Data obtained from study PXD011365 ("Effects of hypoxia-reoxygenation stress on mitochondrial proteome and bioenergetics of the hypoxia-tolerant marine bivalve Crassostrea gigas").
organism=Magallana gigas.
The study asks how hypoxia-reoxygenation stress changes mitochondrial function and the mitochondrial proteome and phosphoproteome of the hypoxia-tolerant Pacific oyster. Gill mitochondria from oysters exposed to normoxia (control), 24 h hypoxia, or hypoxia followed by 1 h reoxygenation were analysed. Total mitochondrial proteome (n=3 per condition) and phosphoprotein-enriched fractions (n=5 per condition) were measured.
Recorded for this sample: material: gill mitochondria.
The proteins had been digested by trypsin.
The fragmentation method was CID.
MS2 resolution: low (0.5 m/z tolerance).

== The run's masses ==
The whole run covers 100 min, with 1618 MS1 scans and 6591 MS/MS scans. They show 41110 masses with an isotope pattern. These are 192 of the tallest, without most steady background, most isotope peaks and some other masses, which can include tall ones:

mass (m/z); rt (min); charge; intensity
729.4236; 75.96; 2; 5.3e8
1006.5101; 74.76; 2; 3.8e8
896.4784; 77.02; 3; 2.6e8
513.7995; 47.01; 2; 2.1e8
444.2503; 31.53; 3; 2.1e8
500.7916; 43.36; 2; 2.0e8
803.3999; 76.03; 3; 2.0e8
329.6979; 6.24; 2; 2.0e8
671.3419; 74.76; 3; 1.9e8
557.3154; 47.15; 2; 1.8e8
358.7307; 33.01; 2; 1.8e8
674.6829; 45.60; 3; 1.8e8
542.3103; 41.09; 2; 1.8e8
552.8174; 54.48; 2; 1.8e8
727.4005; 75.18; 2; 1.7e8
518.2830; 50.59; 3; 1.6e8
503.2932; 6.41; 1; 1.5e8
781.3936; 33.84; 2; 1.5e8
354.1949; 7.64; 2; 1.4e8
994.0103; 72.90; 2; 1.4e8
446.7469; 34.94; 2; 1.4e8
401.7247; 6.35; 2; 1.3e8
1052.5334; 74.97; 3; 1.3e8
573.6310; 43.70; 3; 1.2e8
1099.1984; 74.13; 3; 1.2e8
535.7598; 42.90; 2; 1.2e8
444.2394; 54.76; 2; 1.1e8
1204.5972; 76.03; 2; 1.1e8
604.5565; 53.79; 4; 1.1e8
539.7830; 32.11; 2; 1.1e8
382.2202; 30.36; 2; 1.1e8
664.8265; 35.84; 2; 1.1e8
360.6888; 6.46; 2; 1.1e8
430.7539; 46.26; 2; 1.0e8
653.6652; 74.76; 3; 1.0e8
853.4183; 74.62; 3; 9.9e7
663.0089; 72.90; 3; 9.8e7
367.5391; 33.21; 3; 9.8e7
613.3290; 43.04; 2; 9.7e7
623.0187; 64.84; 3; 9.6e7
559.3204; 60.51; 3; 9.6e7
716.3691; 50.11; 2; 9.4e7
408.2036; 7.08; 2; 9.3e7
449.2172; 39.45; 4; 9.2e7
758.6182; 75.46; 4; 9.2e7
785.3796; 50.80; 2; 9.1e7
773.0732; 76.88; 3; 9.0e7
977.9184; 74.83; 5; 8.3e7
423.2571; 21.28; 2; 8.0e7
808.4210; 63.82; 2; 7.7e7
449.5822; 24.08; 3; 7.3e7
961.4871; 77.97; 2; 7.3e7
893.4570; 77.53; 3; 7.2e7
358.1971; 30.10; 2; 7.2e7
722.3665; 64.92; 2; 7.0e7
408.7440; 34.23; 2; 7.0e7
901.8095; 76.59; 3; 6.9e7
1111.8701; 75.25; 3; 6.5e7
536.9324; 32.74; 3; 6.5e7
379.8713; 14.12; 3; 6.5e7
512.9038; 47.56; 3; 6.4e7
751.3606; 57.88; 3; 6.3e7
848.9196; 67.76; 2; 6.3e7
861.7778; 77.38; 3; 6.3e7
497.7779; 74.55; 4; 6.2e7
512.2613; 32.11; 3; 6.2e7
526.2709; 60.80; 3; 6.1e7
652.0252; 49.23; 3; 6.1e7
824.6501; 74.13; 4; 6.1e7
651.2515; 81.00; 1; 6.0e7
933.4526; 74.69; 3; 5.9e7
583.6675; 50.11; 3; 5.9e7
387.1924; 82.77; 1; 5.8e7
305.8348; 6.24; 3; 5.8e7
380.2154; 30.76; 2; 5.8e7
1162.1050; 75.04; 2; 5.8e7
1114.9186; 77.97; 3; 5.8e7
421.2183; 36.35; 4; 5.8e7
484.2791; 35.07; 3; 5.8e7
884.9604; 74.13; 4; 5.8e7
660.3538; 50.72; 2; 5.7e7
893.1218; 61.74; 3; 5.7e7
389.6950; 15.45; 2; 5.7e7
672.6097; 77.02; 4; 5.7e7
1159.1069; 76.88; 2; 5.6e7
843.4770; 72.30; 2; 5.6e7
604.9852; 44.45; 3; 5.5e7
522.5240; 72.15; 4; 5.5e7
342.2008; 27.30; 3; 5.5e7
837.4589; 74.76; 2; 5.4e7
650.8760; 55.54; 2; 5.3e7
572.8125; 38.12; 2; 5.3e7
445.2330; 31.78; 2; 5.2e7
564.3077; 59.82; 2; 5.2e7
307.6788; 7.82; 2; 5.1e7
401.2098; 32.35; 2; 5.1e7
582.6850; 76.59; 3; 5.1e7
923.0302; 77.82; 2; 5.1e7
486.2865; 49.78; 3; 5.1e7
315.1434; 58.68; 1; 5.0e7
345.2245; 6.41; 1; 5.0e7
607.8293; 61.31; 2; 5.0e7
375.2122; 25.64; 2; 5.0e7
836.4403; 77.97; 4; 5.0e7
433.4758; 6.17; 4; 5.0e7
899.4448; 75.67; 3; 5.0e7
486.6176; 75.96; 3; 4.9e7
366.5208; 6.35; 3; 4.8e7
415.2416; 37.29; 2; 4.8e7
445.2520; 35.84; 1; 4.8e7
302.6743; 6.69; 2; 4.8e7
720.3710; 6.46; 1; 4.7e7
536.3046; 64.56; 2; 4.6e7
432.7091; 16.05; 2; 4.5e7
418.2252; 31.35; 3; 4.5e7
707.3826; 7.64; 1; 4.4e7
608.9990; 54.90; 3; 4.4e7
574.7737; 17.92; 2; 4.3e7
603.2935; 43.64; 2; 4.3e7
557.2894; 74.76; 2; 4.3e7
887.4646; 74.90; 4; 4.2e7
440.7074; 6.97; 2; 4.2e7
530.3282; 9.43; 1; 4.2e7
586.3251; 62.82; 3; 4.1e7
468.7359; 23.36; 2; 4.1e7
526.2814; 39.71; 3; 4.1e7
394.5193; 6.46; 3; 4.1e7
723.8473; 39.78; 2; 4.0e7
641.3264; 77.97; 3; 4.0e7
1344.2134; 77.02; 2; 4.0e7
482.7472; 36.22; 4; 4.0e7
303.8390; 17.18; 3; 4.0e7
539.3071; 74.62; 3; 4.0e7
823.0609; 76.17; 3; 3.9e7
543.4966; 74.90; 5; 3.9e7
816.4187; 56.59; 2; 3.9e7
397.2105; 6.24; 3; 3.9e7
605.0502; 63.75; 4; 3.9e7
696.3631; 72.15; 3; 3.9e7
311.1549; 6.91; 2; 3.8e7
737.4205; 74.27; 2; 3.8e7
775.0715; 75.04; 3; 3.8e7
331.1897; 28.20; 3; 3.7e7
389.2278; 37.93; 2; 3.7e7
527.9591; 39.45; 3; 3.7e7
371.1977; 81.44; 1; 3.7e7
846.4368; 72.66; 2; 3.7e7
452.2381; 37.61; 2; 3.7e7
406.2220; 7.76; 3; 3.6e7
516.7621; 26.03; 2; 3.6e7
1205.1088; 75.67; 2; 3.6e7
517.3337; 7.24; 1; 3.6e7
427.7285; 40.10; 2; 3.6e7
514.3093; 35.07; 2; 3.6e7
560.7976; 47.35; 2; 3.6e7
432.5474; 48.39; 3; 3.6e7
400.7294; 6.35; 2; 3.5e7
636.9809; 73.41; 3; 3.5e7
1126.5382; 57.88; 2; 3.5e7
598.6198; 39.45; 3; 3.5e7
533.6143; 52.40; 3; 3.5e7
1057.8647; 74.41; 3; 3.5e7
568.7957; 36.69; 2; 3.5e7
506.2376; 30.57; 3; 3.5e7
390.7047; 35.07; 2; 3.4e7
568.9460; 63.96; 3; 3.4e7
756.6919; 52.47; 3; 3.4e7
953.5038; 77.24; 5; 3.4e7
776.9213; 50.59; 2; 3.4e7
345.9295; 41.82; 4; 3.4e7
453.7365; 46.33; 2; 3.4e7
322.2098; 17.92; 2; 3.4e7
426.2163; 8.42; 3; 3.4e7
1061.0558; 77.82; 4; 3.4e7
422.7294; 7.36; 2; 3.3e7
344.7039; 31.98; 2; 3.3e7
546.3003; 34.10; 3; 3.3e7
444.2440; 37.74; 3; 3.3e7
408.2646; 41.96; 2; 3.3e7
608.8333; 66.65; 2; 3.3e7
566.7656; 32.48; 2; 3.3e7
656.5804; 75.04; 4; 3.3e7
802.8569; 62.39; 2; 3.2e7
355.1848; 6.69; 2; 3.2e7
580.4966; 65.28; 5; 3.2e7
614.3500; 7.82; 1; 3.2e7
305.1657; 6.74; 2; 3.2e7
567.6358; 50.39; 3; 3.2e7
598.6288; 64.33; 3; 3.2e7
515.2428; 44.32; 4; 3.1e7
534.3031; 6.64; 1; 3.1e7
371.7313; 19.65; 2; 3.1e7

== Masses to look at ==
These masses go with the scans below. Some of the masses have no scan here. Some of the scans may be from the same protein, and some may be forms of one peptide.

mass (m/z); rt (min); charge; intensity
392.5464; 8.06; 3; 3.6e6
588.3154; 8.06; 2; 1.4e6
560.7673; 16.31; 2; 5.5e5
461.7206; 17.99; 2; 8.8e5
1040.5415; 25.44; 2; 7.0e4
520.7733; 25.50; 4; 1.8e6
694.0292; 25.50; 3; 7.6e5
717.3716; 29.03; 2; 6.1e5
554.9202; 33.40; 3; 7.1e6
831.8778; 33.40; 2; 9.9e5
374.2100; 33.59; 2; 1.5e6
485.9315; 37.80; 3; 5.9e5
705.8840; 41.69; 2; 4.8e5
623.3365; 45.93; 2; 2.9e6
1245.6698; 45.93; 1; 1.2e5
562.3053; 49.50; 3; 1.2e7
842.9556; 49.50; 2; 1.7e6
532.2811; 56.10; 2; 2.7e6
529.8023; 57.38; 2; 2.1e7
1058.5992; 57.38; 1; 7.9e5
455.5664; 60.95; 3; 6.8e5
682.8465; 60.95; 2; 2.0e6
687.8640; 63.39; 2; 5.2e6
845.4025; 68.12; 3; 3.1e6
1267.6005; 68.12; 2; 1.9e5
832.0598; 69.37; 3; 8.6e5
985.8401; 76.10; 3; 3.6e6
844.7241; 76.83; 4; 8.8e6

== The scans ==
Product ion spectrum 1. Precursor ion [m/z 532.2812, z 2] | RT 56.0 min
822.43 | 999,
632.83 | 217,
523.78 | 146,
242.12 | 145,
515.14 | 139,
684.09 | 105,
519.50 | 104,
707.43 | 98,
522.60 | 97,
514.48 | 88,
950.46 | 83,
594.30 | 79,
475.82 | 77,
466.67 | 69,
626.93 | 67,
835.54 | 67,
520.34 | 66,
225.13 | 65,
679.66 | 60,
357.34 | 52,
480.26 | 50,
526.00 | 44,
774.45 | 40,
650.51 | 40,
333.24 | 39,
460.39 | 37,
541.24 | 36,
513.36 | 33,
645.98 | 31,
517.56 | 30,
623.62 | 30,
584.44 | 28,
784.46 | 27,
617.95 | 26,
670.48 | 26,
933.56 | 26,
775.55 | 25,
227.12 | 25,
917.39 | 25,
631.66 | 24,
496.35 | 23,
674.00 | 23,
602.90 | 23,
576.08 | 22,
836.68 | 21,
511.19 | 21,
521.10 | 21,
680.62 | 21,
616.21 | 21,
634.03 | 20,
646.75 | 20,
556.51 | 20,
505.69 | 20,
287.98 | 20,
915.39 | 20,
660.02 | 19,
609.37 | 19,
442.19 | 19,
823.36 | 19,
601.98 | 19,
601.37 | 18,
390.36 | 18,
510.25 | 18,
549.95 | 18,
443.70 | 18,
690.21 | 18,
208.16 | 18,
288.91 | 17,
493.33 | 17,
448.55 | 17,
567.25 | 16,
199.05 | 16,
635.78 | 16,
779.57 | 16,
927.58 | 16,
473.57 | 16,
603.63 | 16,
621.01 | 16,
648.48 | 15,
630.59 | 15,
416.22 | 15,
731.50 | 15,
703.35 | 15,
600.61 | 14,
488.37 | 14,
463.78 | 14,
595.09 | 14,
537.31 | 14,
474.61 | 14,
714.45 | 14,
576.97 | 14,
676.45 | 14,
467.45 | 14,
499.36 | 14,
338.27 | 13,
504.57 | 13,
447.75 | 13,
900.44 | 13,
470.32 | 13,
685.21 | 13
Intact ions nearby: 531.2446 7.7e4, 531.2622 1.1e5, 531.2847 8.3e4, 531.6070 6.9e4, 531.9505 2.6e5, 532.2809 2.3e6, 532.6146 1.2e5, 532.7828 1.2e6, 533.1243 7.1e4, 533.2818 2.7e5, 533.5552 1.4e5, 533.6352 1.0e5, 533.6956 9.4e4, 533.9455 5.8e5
Interpreted peaks:
m/z 333.24: y2+
m/z 480.26: y3+
m/z 594.30: y4+
m/z 707.43: y5+
m/z 822.43: y6+
m/z 950.46: y7+
m/z 475.82: y7++
m/z 242.12: b2+
m/z 584.44: b5+
m/z 917.39: b7+
m/z 225.13: b2-NH3+
m/z 823.36: y6+ isotope
Rank 1: IQDINFWK 99%
Source protein: Tektin (CGI_10026254, K1QME7, Magallana gigas)

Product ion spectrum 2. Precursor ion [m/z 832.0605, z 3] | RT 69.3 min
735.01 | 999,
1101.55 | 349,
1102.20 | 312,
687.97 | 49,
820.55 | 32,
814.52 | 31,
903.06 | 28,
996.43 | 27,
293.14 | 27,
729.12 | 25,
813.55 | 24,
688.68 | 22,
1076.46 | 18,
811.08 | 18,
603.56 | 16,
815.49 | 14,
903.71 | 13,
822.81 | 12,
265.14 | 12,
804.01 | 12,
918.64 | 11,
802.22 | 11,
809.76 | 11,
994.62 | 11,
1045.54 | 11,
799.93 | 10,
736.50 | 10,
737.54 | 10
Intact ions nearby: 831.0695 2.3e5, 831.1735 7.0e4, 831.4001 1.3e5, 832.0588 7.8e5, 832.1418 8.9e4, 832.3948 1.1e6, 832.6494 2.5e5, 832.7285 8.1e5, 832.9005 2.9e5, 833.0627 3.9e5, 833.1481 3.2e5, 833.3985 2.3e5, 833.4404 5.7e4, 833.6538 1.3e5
Interpreted peaks:
m/z 687.97: y12++
m/z 903.06: y16++
m/z 996.43: y17++
m/z 1101.55: y19++
m/z 735.01: y19+++
m/z 293.14: b2+
Rank 1: YEPNWDSLDSRPLPAWYDAAK 90%
Source protein: alpha-L-fucosidase (A0A8W8MPX4, Magallana gigas)

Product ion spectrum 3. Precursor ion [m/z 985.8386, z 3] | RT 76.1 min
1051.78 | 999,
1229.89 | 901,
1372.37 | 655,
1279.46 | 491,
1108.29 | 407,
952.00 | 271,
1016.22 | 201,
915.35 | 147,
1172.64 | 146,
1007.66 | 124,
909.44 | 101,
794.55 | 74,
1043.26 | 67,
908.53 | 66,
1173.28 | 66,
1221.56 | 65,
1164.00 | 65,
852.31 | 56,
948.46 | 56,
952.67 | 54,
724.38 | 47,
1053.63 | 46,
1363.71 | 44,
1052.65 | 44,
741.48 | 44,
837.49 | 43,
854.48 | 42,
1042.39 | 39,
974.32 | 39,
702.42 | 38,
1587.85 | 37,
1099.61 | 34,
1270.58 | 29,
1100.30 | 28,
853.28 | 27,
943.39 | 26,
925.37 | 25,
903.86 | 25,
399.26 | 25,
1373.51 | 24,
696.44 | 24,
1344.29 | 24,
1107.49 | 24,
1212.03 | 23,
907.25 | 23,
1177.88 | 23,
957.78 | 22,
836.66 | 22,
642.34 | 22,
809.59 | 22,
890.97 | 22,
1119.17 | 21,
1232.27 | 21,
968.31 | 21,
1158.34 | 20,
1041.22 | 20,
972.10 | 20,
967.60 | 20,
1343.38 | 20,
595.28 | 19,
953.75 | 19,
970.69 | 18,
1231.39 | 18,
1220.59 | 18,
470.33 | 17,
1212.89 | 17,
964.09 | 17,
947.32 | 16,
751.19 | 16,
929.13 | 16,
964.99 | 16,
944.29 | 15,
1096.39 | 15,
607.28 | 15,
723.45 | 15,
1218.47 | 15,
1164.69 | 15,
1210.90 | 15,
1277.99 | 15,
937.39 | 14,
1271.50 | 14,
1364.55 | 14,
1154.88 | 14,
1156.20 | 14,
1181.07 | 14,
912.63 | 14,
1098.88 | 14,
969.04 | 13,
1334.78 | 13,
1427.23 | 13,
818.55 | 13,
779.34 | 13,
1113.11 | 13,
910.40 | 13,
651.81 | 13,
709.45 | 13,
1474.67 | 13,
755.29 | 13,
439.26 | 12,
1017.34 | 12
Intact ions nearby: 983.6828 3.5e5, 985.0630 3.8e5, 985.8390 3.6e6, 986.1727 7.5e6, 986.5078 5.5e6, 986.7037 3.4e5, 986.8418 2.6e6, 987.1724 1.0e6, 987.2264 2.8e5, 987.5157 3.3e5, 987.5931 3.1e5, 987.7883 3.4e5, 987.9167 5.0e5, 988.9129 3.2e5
Interpreted peaks:
m/z 702.42: y12++
m/z 1587.85: y14+
m/z 794.55: y14++
m/z 952.00: y17++
m/z 1016.22: y18++
m/z 1051.78: y19++
m/z 1108.29: y20++
m/z 1172.64: y21++
m/z 1229.89: y22++
m/z 1279.46: y23++
m/z 1372.37: y25++
m/z 399.26: b4+
m/z 741.48: b7+
m/z 854.48: b8+
m/z 1053.63: b10+
m/z 909.44: y25-H2O+++
m/z 724.38: b7-NH3+
m/z 837.49: b8-NH3+
m/z 915.35: y25+++ or y8-NH3+
Rank 1: LVGEVNEIAQSIDALTEQLNNAENSRK 99%
Source protein: Tektin (CGI_10026254, K1QME7, Magallana gigas)

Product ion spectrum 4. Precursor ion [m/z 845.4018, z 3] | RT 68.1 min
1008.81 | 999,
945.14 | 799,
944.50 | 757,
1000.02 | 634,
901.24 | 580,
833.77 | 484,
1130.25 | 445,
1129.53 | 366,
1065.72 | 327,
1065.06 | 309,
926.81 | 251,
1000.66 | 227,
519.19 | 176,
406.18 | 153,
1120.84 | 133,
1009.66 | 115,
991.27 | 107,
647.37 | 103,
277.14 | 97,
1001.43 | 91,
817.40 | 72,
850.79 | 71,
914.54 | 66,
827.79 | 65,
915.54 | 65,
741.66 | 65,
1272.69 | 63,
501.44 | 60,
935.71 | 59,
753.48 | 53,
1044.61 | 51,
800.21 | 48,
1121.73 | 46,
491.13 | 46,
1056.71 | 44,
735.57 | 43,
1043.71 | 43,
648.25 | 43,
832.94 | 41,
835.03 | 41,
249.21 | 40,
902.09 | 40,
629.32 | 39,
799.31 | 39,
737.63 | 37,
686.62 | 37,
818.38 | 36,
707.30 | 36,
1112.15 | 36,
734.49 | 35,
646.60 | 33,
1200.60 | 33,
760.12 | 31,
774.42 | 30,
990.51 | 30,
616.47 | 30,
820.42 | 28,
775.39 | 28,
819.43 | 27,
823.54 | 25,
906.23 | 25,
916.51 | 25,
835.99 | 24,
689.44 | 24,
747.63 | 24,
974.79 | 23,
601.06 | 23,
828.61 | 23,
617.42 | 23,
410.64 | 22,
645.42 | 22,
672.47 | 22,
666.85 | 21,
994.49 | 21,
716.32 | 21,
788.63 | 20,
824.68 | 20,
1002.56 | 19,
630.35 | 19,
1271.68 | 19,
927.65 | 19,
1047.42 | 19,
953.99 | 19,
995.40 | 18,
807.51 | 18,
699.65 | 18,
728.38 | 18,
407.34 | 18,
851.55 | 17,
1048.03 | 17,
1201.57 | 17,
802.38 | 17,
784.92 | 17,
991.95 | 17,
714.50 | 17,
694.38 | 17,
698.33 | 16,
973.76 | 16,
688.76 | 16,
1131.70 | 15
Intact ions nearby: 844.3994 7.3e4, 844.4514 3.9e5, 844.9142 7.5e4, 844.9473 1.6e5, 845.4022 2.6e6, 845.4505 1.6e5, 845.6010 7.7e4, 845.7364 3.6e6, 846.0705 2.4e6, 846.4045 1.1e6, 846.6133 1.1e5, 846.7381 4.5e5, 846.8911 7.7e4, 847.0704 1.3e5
Interpreted peaks:
m/z 616.47: y5+
m/z 753.48: y6+
m/z 1129.53: y9+
m/z 1200.60: y10+
m/z 901.24: y15++
m/z 944.50: y16++
m/z 1008.81: y17++
m/z 1065.06: y18++
m/z 277.14: b2+
m/z 406.18: b3+
m/z 519.19: b4+
m/z 647.37: b5+
m/z 629.32: b5-H2O+
m/z 716.32: b6-H2O+
m/z 817.40: b7-H2O+
m/z 249.21: a2+
m/z 1120.84: y19-H2O++ or y19-NH3++
m/z 407.34: b3+ isotope
m/z 630.35: b5-H2O+ isotope
m/z 648.25: b5+ isotope
m/z 1201.57: y10+ isotope
Rank 1: FEEIQSTPESWAQFTHDNIVR 99%
Source protein: Tektin (CGI_10026254, K1QME7, Magallana gigas)

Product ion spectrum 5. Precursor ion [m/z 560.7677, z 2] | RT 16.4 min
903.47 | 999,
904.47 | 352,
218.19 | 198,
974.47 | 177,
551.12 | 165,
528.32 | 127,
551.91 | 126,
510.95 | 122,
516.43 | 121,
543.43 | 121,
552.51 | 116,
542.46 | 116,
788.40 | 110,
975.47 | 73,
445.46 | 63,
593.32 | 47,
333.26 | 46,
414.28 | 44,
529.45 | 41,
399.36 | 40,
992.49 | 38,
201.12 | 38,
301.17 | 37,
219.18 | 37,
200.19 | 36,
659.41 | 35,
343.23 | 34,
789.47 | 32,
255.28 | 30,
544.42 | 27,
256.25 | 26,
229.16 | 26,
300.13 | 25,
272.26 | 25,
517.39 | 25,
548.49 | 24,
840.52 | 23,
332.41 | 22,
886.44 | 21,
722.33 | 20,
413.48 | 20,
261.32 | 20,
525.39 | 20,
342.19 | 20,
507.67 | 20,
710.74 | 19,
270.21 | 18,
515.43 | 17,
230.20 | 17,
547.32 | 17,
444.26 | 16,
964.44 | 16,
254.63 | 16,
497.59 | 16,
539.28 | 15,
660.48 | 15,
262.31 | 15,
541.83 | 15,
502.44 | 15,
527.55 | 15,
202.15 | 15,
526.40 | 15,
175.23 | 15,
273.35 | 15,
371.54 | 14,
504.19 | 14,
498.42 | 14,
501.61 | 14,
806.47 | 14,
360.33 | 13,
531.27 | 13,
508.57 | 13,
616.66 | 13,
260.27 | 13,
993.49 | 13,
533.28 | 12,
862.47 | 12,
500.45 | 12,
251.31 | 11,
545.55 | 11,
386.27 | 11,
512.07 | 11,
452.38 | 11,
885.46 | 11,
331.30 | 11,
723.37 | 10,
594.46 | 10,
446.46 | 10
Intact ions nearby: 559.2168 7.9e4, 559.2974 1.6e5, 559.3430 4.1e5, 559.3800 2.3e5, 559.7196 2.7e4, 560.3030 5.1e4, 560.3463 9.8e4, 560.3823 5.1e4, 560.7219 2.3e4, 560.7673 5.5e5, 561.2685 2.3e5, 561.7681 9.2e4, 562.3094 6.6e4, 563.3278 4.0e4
Interpreted peaks:
m/z 218.19: y2+
m/z 333.26: y3+
m/z 593.32: y5+
m/z 722.33: y6+
m/z 399.36: b3+
m/z 528.32: b4+
m/z 659.41: b5+
m/z 788.40: b6+
m/z 903.47: b7+
m/z 974.47: b8+
m/z 200.19: y2-H2O+
m/z 201.12: y2-NH3+
m/z 886.44: b7-NH3+
m/z 529.45: b4+ isotope
m/z 594.46: y5+ isotope
m/z 660.48: b5+ isotope
m/z 723.37: y6+ isotope
m/z 789.47: b6+ isotope
m/z 904.47: b7+ isotope
m/z 975.47: b8+ isotope
Rank 1: RLEEMEDAK 99%
Source protein: Tektin (CGI_10026254, K1QME7, Magallana gigas)

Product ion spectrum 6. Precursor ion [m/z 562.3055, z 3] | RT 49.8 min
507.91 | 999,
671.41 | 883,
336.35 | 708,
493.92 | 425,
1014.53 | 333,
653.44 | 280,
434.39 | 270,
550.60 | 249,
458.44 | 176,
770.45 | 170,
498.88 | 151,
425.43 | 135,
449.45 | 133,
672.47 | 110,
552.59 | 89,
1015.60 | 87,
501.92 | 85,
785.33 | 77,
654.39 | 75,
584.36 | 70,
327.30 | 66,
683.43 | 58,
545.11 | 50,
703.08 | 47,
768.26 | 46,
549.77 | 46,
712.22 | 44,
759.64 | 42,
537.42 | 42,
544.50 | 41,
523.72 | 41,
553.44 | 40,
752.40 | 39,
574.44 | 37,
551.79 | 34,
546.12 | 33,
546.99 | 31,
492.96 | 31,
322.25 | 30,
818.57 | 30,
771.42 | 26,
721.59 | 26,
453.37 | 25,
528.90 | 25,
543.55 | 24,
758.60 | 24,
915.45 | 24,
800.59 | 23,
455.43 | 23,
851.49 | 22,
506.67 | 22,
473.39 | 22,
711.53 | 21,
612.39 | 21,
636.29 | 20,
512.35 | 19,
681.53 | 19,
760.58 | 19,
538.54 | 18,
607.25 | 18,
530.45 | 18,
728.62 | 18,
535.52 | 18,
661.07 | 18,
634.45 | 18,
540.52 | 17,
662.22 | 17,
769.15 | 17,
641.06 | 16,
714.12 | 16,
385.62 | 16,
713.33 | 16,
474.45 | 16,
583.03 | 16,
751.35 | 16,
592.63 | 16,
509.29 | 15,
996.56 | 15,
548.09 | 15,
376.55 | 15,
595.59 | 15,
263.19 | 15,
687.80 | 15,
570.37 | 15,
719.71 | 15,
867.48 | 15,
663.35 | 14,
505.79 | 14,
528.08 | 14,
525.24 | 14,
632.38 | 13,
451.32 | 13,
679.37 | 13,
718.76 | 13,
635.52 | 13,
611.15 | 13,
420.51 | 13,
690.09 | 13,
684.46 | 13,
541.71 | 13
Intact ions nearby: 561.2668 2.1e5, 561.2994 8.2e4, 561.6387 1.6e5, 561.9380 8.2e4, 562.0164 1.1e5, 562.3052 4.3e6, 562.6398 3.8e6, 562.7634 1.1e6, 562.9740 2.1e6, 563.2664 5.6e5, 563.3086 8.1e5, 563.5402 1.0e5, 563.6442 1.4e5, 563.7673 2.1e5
Interpreted peaks:
m/z 473.39: y4+
m/z 574.44: y5+
m/z 671.41: y6+
m/z 336.35: y6++
m/z 818.57: y7+
m/z 915.45: y8+
m/z 458.44: y8++
m/z 501.92: y9++
m/z 537.42: y10++
m/z 612.39: b5+
m/z 683.43: b6+
m/z 770.45: b7+
m/z 434.39: b8++
m/z 1014.53: b9+
m/z 507.91: b9++
m/z 721.59: b13++
m/z 653.44: y6-H2O+
m/z 449.45: y8-H2O++
m/z 425.43: b8-H2O++
m/z 498.88: b9-H2O++
m/z 672.47: y6+ isotope
m/z 684.46: b6+ isotope
m/z 771.42: b7+ isotope
m/z 1015.60: b9+ isotope
Rank 1: YVIHVASPFPTQTPK 99%
Source protein: NAD-dependent epimerase/dehydratase domain-containing protein (A0A8W8IFN0, Magallana gigas)

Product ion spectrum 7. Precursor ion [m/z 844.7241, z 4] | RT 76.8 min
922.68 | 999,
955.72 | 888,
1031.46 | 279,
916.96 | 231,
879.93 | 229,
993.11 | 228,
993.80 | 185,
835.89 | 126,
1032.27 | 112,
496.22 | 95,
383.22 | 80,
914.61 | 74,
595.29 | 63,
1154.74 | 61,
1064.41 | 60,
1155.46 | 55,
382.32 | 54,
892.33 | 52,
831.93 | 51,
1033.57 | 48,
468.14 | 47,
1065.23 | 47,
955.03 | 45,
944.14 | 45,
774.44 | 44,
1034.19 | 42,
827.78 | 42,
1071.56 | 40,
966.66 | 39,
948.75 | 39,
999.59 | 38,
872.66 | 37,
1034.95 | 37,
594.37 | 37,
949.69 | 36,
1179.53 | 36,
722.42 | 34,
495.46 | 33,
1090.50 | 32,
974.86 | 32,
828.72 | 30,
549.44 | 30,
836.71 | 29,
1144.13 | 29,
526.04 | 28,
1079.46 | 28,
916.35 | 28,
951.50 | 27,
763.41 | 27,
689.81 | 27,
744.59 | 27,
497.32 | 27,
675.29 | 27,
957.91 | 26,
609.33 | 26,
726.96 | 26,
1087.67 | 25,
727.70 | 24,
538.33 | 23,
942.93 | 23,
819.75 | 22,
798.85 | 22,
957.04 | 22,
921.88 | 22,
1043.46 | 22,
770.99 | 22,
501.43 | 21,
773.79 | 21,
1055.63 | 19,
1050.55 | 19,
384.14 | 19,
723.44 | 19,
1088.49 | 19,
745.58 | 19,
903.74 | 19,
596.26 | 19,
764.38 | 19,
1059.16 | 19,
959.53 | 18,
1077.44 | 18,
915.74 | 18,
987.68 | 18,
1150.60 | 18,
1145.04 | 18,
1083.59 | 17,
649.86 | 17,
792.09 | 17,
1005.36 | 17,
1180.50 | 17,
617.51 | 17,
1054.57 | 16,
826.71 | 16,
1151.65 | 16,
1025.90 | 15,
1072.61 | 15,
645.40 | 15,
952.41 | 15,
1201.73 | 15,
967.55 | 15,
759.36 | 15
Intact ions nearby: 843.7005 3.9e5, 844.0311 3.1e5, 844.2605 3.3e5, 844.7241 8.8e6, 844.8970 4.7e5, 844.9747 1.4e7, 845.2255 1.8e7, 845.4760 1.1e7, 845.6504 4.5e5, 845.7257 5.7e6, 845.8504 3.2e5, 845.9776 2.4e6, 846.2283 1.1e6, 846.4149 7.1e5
Interpreted peaks:
m/z 501.43: y4+
m/z 744.59: y6+
m/z 1071.56: y9+
m/z 1154.74: y20++
m/z 879.93: y23+++
m/z 922.68: y24+++
m/z 993.11: y26+++
m/z 496.22: b5-NH3+
m/z 594.37: b6-H2O+
m/z 722.42: b7-H2O+
m/z 951.50: b9-H2O+
m/z 916.96: b17-H2O++
m/z 497.32: b5-NH3+ isotope
m/z 723.44: b7-H2O+ isotope
m/z 952.41: b9-H2O+ isotope
m/z 1072.61: y9+ isotope
Rank 1: QGVDLVQDNVELGLLKEVEIINNVQDLLKK 99%
Source protein: Tektin (CGI_10026254, K1QME7, Magallana gigas)

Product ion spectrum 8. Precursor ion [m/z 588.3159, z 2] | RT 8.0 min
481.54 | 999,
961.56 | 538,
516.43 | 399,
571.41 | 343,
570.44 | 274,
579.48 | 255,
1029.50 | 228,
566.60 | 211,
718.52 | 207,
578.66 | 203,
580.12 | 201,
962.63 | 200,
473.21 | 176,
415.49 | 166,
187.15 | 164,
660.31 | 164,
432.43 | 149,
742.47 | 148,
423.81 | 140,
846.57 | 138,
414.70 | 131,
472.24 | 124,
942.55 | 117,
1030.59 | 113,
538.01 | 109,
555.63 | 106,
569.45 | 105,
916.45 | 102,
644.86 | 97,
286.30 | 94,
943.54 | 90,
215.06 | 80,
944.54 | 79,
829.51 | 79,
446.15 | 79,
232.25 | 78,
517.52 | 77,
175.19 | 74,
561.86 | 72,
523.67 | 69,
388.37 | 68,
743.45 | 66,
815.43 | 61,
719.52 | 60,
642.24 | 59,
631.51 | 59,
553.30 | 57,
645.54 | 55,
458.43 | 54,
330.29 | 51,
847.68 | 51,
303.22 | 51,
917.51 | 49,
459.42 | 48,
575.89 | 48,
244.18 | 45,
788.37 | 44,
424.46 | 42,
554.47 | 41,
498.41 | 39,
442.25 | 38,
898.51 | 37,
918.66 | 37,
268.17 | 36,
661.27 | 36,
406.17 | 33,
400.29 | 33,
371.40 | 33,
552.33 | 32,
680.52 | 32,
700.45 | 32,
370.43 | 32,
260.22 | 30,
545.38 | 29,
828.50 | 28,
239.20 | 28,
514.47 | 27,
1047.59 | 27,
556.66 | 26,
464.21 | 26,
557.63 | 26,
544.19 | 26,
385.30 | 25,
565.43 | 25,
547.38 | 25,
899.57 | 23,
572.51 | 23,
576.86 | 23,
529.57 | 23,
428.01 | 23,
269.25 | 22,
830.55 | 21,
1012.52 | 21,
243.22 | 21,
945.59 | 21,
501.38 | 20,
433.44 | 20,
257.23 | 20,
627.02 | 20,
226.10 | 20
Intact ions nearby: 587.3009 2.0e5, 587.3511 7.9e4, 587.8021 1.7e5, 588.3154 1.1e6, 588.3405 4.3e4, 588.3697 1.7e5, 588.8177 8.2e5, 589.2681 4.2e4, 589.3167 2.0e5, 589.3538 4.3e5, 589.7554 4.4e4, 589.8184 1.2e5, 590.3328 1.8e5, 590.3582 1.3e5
Interpreted peaks:
m/z 260.22: y2+
m/z 388.37: y3+
m/z 516.43: y4+
m/z 631.51: y5+
m/z 718.52: y6+
m/z 846.57: y7+
m/z 423.81: y7++
m/z 961.56: y8+
m/z 481.54: y8++
m/z 538.01: y9++
m/z 215.06: b2+
m/z 330.29: b3+
m/z 458.43: b4+
m/z 545.38: b5+
m/z 660.31: b6+
m/z 788.37: b7+
m/z 916.45: b8+
m/z 1029.50: b9+
m/z 243.22: y2-NH3+
m/z 498.41: y4-H2O+
m/z 700.45: y6-H2O+
m/z 828.50: y7-H2O+
m/z 829.51: y7-NH3+
m/z 642.24: b6-H2O+
m/z 898.51: b8-H2O+
m/z 1012.52: b9-NH3+
m/z 187.15: a2+
m/z 579.48: p-H2O++
m/z 517.52: y4+ isotope
m/z 661.27: b6+ isotope
m/z 719.52: y6+ isotope
m/z 830.55: y7-NH3+ isotope
m/z 847.68: y7+ isotope
m/z 917.51: b8+ isotope
m/z 962.63: y8+ isotope
m/z 1030.59: b9+ isotope
Rank 1: TIDQSDKQIK 99%
Source protein: Tektin (CGI_10026254, K1QME7, Magallana gigas)

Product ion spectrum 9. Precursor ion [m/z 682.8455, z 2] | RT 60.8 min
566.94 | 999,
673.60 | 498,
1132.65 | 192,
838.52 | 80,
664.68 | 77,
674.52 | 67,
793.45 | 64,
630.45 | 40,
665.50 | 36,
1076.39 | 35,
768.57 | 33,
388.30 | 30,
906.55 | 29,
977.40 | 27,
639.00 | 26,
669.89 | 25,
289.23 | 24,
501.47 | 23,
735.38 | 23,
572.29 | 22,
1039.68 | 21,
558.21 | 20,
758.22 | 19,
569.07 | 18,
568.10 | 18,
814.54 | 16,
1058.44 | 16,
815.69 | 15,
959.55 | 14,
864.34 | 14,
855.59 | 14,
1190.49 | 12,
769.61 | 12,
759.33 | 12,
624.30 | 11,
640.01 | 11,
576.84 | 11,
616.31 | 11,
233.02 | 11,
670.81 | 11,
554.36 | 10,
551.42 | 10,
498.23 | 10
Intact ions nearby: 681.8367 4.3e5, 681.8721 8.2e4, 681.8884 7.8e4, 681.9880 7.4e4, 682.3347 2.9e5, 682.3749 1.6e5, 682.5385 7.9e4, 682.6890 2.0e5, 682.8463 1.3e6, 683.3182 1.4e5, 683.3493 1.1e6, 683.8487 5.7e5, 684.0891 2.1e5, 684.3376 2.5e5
Interpreted peaks:
m/z 289.23: y2+
m/z 388.30: y3+
m/z 501.47: y4+
m/z 630.45: y5+
m/z 793.45: y6+
m/z 906.55: y7+
m/z 1132.65: y9+
m/z 566.94: y9++
m/z 572.29: b5+
m/z 735.38: b6+
m/z 977.40: b8+
m/z 673.60: p-H2O++
Rank 1: TMPELYEIVNR 99%
Source protein: alpha-L-fucosidase (A0A8W8MPX4, Magallana gigas)

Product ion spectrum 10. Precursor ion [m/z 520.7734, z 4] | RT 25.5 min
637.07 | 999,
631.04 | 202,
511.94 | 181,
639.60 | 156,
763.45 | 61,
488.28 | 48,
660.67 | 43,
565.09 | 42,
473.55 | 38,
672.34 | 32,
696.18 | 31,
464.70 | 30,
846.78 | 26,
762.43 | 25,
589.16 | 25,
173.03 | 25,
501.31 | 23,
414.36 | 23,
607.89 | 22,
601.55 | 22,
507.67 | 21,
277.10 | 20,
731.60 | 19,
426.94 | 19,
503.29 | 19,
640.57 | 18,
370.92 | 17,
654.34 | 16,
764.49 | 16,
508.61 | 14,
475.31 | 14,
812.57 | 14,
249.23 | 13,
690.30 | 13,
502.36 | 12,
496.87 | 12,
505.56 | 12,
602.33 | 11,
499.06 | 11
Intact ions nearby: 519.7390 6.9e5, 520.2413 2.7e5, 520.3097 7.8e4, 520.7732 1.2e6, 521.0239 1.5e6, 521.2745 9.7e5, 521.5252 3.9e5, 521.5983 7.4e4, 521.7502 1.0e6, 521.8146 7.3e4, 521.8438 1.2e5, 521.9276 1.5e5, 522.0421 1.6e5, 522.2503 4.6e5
Interpreted peaks:
m/z 589.16: y10++
m/z 639.60: y11++
m/z 696.18: y12++
m/z 488.28: y13+++
m/z 846.78: y15++
m/z 607.89: y16+++
m/z 637.07: y17+++
m/z 660.67: y18+++
m/z 173.03: b2+
m/z 672.34: b7-H2O+
Rank 1: TASETEAITNKTQTEVTKK 99%
Source protein: Tektin (CGI_10026254, K1QME7, Magallana gigas)

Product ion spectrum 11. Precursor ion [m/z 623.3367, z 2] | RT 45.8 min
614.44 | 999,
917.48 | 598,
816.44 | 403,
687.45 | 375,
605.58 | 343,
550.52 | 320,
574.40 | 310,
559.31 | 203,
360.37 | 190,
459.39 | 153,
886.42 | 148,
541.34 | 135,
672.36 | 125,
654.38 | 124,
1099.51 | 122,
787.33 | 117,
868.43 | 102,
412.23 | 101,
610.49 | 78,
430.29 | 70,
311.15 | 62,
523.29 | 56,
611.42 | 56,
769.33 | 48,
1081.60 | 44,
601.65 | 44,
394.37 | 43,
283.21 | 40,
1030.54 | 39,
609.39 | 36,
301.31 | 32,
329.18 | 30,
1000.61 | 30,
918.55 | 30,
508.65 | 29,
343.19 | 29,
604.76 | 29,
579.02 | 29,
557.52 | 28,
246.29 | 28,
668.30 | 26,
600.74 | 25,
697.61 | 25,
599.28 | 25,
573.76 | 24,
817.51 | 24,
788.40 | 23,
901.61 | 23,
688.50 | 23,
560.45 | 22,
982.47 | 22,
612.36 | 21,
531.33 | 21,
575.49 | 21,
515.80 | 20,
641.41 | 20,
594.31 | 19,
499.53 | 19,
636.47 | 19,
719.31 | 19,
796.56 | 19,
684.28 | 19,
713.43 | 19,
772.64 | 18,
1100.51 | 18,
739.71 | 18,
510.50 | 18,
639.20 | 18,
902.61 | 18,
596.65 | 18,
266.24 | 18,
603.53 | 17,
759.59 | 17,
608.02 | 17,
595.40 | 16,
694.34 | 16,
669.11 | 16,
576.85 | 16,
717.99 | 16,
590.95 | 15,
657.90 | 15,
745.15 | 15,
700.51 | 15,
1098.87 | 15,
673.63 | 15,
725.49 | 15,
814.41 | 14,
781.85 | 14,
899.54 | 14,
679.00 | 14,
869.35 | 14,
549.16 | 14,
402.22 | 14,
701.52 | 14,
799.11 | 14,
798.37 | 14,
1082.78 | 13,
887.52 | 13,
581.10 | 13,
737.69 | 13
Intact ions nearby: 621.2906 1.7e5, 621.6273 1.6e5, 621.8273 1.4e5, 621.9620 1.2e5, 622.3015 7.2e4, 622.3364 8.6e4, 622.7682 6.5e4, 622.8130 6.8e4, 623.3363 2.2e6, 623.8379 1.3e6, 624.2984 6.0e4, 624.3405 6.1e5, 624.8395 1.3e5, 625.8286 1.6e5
Interpreted peaks:
m/z 246.29: y2+
m/z 360.37: y3+
m/z 574.40: y5+
m/z 687.45: y6+
m/z 816.44: y7+
m/z 917.48: y8+
m/z 1030.54: y9+
m/z 515.80: y9++
m/z 329.18: b4+
m/z 430.29: b5+
m/z 559.31: b6+
m/z 672.36: b7+
m/z 787.33: b8+
m/z 886.42: b9+
m/z 1000.61: b10+
m/z 1099.51: b11+
m/z 343.19: y3-NH3+
m/z 550.52: y10-H2O++
m/z 311.15: b4-H2O+
m/z 412.23: b5-H2O+
m/z 541.34: b6-H2O+
m/z 654.38: b7-H2O+
m/z 769.33: b8-H2O+
m/z 868.43: b9-H2O+
m/z 982.47: b10-H2O+
m/z 1081.60: b11-H2O+
m/z 531.33: a6+
m/z 459.39: y4+ or y8++
m/z 614.44: p-H2O++
m/z 560.45: b6+ isotope
m/z 575.49: y5+ isotope
m/z 688.50: y6+ isotope
m/z 788.40: b8+ isotope
m/z 817.51: y7+ isotope
m/z 869.35: b9-H2O+ isotope
m/z 887.52: b9+ isotope
m/z 918.55: y8+ isotope
m/z 1082.78: b11-H2O+ isotope
m/z 1100.51: b11+ isotope
Rank 1: AGSLTELDVNVK 99%
Source protein: beta-N-acetylhexosaminidase (A0A8W8HTQ4, Magallana gigas)

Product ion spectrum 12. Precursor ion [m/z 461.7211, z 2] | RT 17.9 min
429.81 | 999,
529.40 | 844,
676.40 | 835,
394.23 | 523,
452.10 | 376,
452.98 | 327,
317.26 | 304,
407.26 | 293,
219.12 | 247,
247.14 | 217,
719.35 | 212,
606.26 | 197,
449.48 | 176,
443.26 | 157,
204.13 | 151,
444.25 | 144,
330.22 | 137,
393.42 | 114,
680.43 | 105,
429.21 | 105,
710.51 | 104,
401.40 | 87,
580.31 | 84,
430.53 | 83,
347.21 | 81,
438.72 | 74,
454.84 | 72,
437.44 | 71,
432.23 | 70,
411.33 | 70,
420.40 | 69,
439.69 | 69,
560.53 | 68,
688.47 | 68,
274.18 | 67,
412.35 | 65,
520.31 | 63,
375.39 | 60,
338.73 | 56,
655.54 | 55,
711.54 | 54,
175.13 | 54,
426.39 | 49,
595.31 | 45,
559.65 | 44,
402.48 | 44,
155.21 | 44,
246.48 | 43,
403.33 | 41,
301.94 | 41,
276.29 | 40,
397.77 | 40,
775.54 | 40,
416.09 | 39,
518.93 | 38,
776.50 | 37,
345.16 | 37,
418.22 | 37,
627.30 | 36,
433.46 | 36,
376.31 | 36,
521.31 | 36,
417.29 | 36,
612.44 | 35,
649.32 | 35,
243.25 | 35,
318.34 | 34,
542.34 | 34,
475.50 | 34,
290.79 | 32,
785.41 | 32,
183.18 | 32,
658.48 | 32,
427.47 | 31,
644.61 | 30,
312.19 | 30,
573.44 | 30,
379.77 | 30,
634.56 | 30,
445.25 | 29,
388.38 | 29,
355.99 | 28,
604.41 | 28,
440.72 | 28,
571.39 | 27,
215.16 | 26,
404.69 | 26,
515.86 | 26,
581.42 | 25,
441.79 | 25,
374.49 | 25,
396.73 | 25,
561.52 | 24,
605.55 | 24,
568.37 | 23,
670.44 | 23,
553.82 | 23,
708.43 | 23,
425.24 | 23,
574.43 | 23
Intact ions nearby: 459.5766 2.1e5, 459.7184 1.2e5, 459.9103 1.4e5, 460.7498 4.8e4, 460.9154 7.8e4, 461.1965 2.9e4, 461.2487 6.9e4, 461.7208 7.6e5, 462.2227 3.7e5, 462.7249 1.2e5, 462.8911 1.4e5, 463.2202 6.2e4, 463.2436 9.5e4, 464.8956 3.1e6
Interpreted peaks:
m/z 204.13: y2+
m/z 317.26: y3+
m/z 432.23: y4+
m/z 529.40: y5+
m/z 676.40: y6+
m/z 775.54: y7+
m/z 247.14: b2+
m/z 394.23: b3+
m/z 606.26: b5+
m/z 719.35: b6+
m/z 219.12: a2+
Rank 1: M(ox)VM(ox)PDIGK 99%
Source protein: NAD-dependent epimerase/dehydratase domain-containing protein (A0A8W8IFN0, Magallana gigas)

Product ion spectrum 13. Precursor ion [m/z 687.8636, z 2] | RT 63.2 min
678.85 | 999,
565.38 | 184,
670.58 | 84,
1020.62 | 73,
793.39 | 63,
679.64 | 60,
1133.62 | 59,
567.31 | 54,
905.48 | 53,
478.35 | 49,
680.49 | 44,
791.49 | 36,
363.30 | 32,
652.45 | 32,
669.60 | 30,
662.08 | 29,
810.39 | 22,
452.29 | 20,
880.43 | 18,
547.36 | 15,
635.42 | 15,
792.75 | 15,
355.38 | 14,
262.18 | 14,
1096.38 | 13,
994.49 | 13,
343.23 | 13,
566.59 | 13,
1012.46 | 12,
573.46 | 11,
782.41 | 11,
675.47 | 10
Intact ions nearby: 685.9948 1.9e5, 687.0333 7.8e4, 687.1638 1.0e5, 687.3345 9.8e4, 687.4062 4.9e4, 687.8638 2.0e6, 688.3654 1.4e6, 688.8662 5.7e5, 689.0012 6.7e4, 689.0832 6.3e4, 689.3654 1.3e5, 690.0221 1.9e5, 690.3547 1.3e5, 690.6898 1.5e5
Interpreted peaks:
m/z 262.18: y2+
m/z 363.30: y3+
m/z 478.35: y4+
m/z 565.38: y5+
m/z 791.49: y7+
m/z 905.48: y8+
m/z 1020.62: y9+
m/z 1133.62: y10+
m/z 452.29: b4-H2O+
m/z 567.31: b5-NH3+
m/z 793.39: b7-NH3+
m/z 678.85: p-H2O++
Rank 1: QLIDNILSDTSR 99%
Source protein: Tektin (CGI_10026254, K1QME7, Magallana gigas)

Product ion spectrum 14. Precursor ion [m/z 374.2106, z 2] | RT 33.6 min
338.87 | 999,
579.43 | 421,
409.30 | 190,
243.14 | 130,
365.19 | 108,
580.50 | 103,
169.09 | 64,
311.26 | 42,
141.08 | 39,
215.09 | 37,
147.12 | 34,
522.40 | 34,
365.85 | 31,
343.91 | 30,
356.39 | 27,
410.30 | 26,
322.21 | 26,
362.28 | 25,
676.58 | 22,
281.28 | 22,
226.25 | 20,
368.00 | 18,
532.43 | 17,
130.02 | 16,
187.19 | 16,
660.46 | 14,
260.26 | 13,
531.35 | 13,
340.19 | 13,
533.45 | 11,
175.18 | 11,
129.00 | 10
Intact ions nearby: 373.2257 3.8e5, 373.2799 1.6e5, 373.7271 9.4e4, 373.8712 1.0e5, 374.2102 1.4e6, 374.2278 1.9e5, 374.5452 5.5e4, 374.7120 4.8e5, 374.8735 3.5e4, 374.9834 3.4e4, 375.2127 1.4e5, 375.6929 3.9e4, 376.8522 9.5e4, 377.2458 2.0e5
Interpreted peaks:
m/z 322.21: y2+
m/z 409.30: y3+
m/z 522.40: y4+
m/z 579.43: y5+
m/z 676.58: y6+
m/z 338.87: y6++
m/z 169.09: b2+
m/z 281.28: y5-H2O++
m/z 141.08: a2+
m/z 311.26: a4+
m/z 365.19: p-H2O++
m/z 410.30: y3+ isotope
m/z 580.50: y5+ isotope
Rank 1: APGLSFR 99%
Source protein: Metalloendopeptidase (A0A8W8K9S0, Magallana gigas)

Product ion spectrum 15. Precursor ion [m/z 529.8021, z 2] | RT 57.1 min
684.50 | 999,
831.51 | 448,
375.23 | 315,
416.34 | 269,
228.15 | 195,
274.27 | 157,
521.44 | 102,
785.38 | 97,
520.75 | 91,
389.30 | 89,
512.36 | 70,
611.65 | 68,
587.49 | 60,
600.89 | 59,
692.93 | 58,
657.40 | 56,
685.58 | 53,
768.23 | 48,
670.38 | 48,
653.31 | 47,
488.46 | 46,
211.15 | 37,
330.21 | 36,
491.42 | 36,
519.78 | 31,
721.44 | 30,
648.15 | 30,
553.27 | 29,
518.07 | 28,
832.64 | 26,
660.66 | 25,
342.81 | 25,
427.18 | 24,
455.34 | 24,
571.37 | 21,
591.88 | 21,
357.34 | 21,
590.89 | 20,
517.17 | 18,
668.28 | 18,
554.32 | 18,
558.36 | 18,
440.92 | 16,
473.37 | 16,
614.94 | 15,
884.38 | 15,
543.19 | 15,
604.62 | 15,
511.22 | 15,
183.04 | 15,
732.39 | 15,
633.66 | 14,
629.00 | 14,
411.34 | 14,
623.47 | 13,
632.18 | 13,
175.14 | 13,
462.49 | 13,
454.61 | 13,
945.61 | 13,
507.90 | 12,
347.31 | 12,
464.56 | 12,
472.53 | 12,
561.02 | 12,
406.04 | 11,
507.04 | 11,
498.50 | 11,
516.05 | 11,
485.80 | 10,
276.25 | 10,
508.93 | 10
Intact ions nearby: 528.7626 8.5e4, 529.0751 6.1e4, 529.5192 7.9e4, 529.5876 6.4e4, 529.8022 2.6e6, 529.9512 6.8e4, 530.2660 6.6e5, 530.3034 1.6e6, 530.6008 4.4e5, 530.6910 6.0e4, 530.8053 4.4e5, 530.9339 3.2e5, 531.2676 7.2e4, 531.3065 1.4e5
Interpreted peaks:
m/z 274.27: y2+
m/z 389.30: y3+
m/z 488.46: y4+
m/z 587.49: y5+
m/z 684.50: y6+
m/z 342.81: y6++
m/z 831.51: y7+
m/z 416.34: y7++
m/z 228.15: b2+
m/z 375.23: b3+
m/z 571.37: b5+
m/z 670.38: b6+
m/z 785.38: b7+
m/z 211.15: b2-NH3+
m/z 357.34: b3-H2O+
m/z 455.34: b4-NH3+
m/z 553.27: b5-H2O+
m/z 520.75: p-H2O++
m/z 685.58: y6+ isotope
m/z 832.64: y7+ isotope
Rank 1: LNFPVVDVR 99%
Source protein: NAD-dependent epimerase/dehydratase domain-containing protein (A0A8W8IFN0, Magallana gigas)

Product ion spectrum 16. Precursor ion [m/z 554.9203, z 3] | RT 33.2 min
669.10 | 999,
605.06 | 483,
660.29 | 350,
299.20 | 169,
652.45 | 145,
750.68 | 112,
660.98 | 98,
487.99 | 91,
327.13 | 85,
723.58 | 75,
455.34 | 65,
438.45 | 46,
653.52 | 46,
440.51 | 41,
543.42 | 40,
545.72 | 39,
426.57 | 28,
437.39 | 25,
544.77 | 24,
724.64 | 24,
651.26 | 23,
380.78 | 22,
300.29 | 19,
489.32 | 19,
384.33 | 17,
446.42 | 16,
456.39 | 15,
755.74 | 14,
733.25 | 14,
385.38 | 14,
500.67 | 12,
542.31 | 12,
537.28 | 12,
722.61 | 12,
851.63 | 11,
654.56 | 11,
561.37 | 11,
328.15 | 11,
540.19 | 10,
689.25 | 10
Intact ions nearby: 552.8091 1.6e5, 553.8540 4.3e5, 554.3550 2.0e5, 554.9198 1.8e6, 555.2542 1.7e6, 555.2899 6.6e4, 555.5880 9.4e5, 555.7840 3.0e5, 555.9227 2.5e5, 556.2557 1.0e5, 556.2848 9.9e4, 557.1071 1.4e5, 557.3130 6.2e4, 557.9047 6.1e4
Interpreted peaks:
m/z 380.78: y6++
m/z 438.45: y7++
m/z 487.99: y8++
m/z 605.06: y10++
m/z 669.10: y11++
m/z 750.68: y12++
m/z 327.13: b2+
m/z 455.34: b3+
m/z 437.39: b3-H2O+
m/z 299.20: a2+
m/z 456.39: b3+ isotope
Rank 1: YYQSFVDRDNAER 99%
Source protein: Tektin (CGI_10026254, K1QME7, Magallana gigas)

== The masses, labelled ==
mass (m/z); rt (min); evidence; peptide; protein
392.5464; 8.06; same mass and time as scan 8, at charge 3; TIDQSDKQIK; Tektin (K1QME7)
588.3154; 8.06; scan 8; TIDQSDKQIK; Tektin (K1QME7)
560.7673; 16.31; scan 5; RLEEMEDAK; Tektin (K1QME7)
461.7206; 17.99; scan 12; M(ox)VM(ox)PDIGK; NAD-dependent epimerase/dehydratase domain-containing protein (A0A8W8IFN0)
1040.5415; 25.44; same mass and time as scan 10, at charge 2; TASETEAITNKTQTEVTKK; Tektin (K1QME7)
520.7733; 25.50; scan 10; TASETEAITNKTQTEVTKK; Tektin (K1QME7)
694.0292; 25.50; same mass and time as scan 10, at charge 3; TASETEAITNKTQTEVTKK; Tektin (K1QME7)
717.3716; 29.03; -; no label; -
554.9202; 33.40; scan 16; YYQSFVDRDNAER; Tektin (K1QME7)
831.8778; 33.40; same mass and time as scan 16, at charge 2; YYQSFVDRDNAER; Tektin (K1QME7)
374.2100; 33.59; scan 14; APGLSFR; Metalloendopeptidase (A0A8W8K9S0)
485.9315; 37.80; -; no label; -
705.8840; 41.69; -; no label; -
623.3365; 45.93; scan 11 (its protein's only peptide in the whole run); AGSLTELDVNVK; beta-N-acetylhexosaminidase (A0A8W8HTQ4) (rests on one peptide)
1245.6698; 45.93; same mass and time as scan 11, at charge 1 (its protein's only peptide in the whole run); AGSLTELDVNVK; beta-N-acetylhexosaminidase (A0A8W8HTQ4) (rests on one peptide)
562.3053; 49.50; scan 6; YVIHVASPFPTQTPK; NAD-dependent epimerase/dehydratase domain-containing protein (A0A8W8IFN0)
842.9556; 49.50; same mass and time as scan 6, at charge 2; YVIHVASPFPTQTPK; NAD-dependent epimerase/dehydratase domain-containing protein (A0A8W8IFN0)
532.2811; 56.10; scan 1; IQDINFWK; Tektin (K1QME7)
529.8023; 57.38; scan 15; LNFPVVDVR; NAD-dependent epimerase/dehydratase domain-containing protein (A0A8W8IFN0)
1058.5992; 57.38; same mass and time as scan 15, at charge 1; LNFPVVDVR; NAD-dependent epimerase/dehydratase domain-containing protein (A0A8W8IFN0)
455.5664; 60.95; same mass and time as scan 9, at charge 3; TMPELYEIVNR; alpha-L-fucosidase (A0A8W8MPX4)
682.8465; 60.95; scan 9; TMPELYEIVNR; alpha-L-fucosidase (A0A8W8MPX4)
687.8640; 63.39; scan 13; QLIDNILSDTSR; Tektin (K1QME7)
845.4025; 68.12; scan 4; FEEIQSTPESWAQFTHDNIVR; Tektin (K1QME7)
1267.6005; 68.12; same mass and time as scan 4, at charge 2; FEEIQSTPESWAQFTHDNIVR; Tektin (K1QME7)
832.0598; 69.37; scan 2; YEPNWDSLDSRPLPAWYDAAK; alpha-L-fucosidase (A0A8W8MPX4)
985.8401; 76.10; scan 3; LVGEVNEIAQSIDALTEQLNNAENSRK; Tektin (K1QME7)
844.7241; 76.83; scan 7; QGVDLVQDNVELGLLKEVEIINNVQDLLKK; Tektin (K1QME7)

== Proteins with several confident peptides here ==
- Scans 1, 3, 4, 5, 7, 8, 10, 13 and 16: 9 peptides of Tektin (CGI_10026254, K1QME7, Magallana gigas). These scans cover residues 69-81, 89-107, 112-119, 168-207, 252-272, 285-296, 312-320 and 382-408 of its 452 residues.
- Scans 2 and 9: 2 peptides of alpha-L-fucosidase (A0A8W8MPX4, Magallana gigas). These scans cover residues 26-46 and 201-211 of its 547 residues.
- Scans 6, 12 and 15: 3 peptides of NAD-dependent epimerase/dehydratase domain-containing protein (A0A8W8IFN0, Magallana gigas). These scans cover residues 187-201, 329-337 and 406-413 of its 550 residues.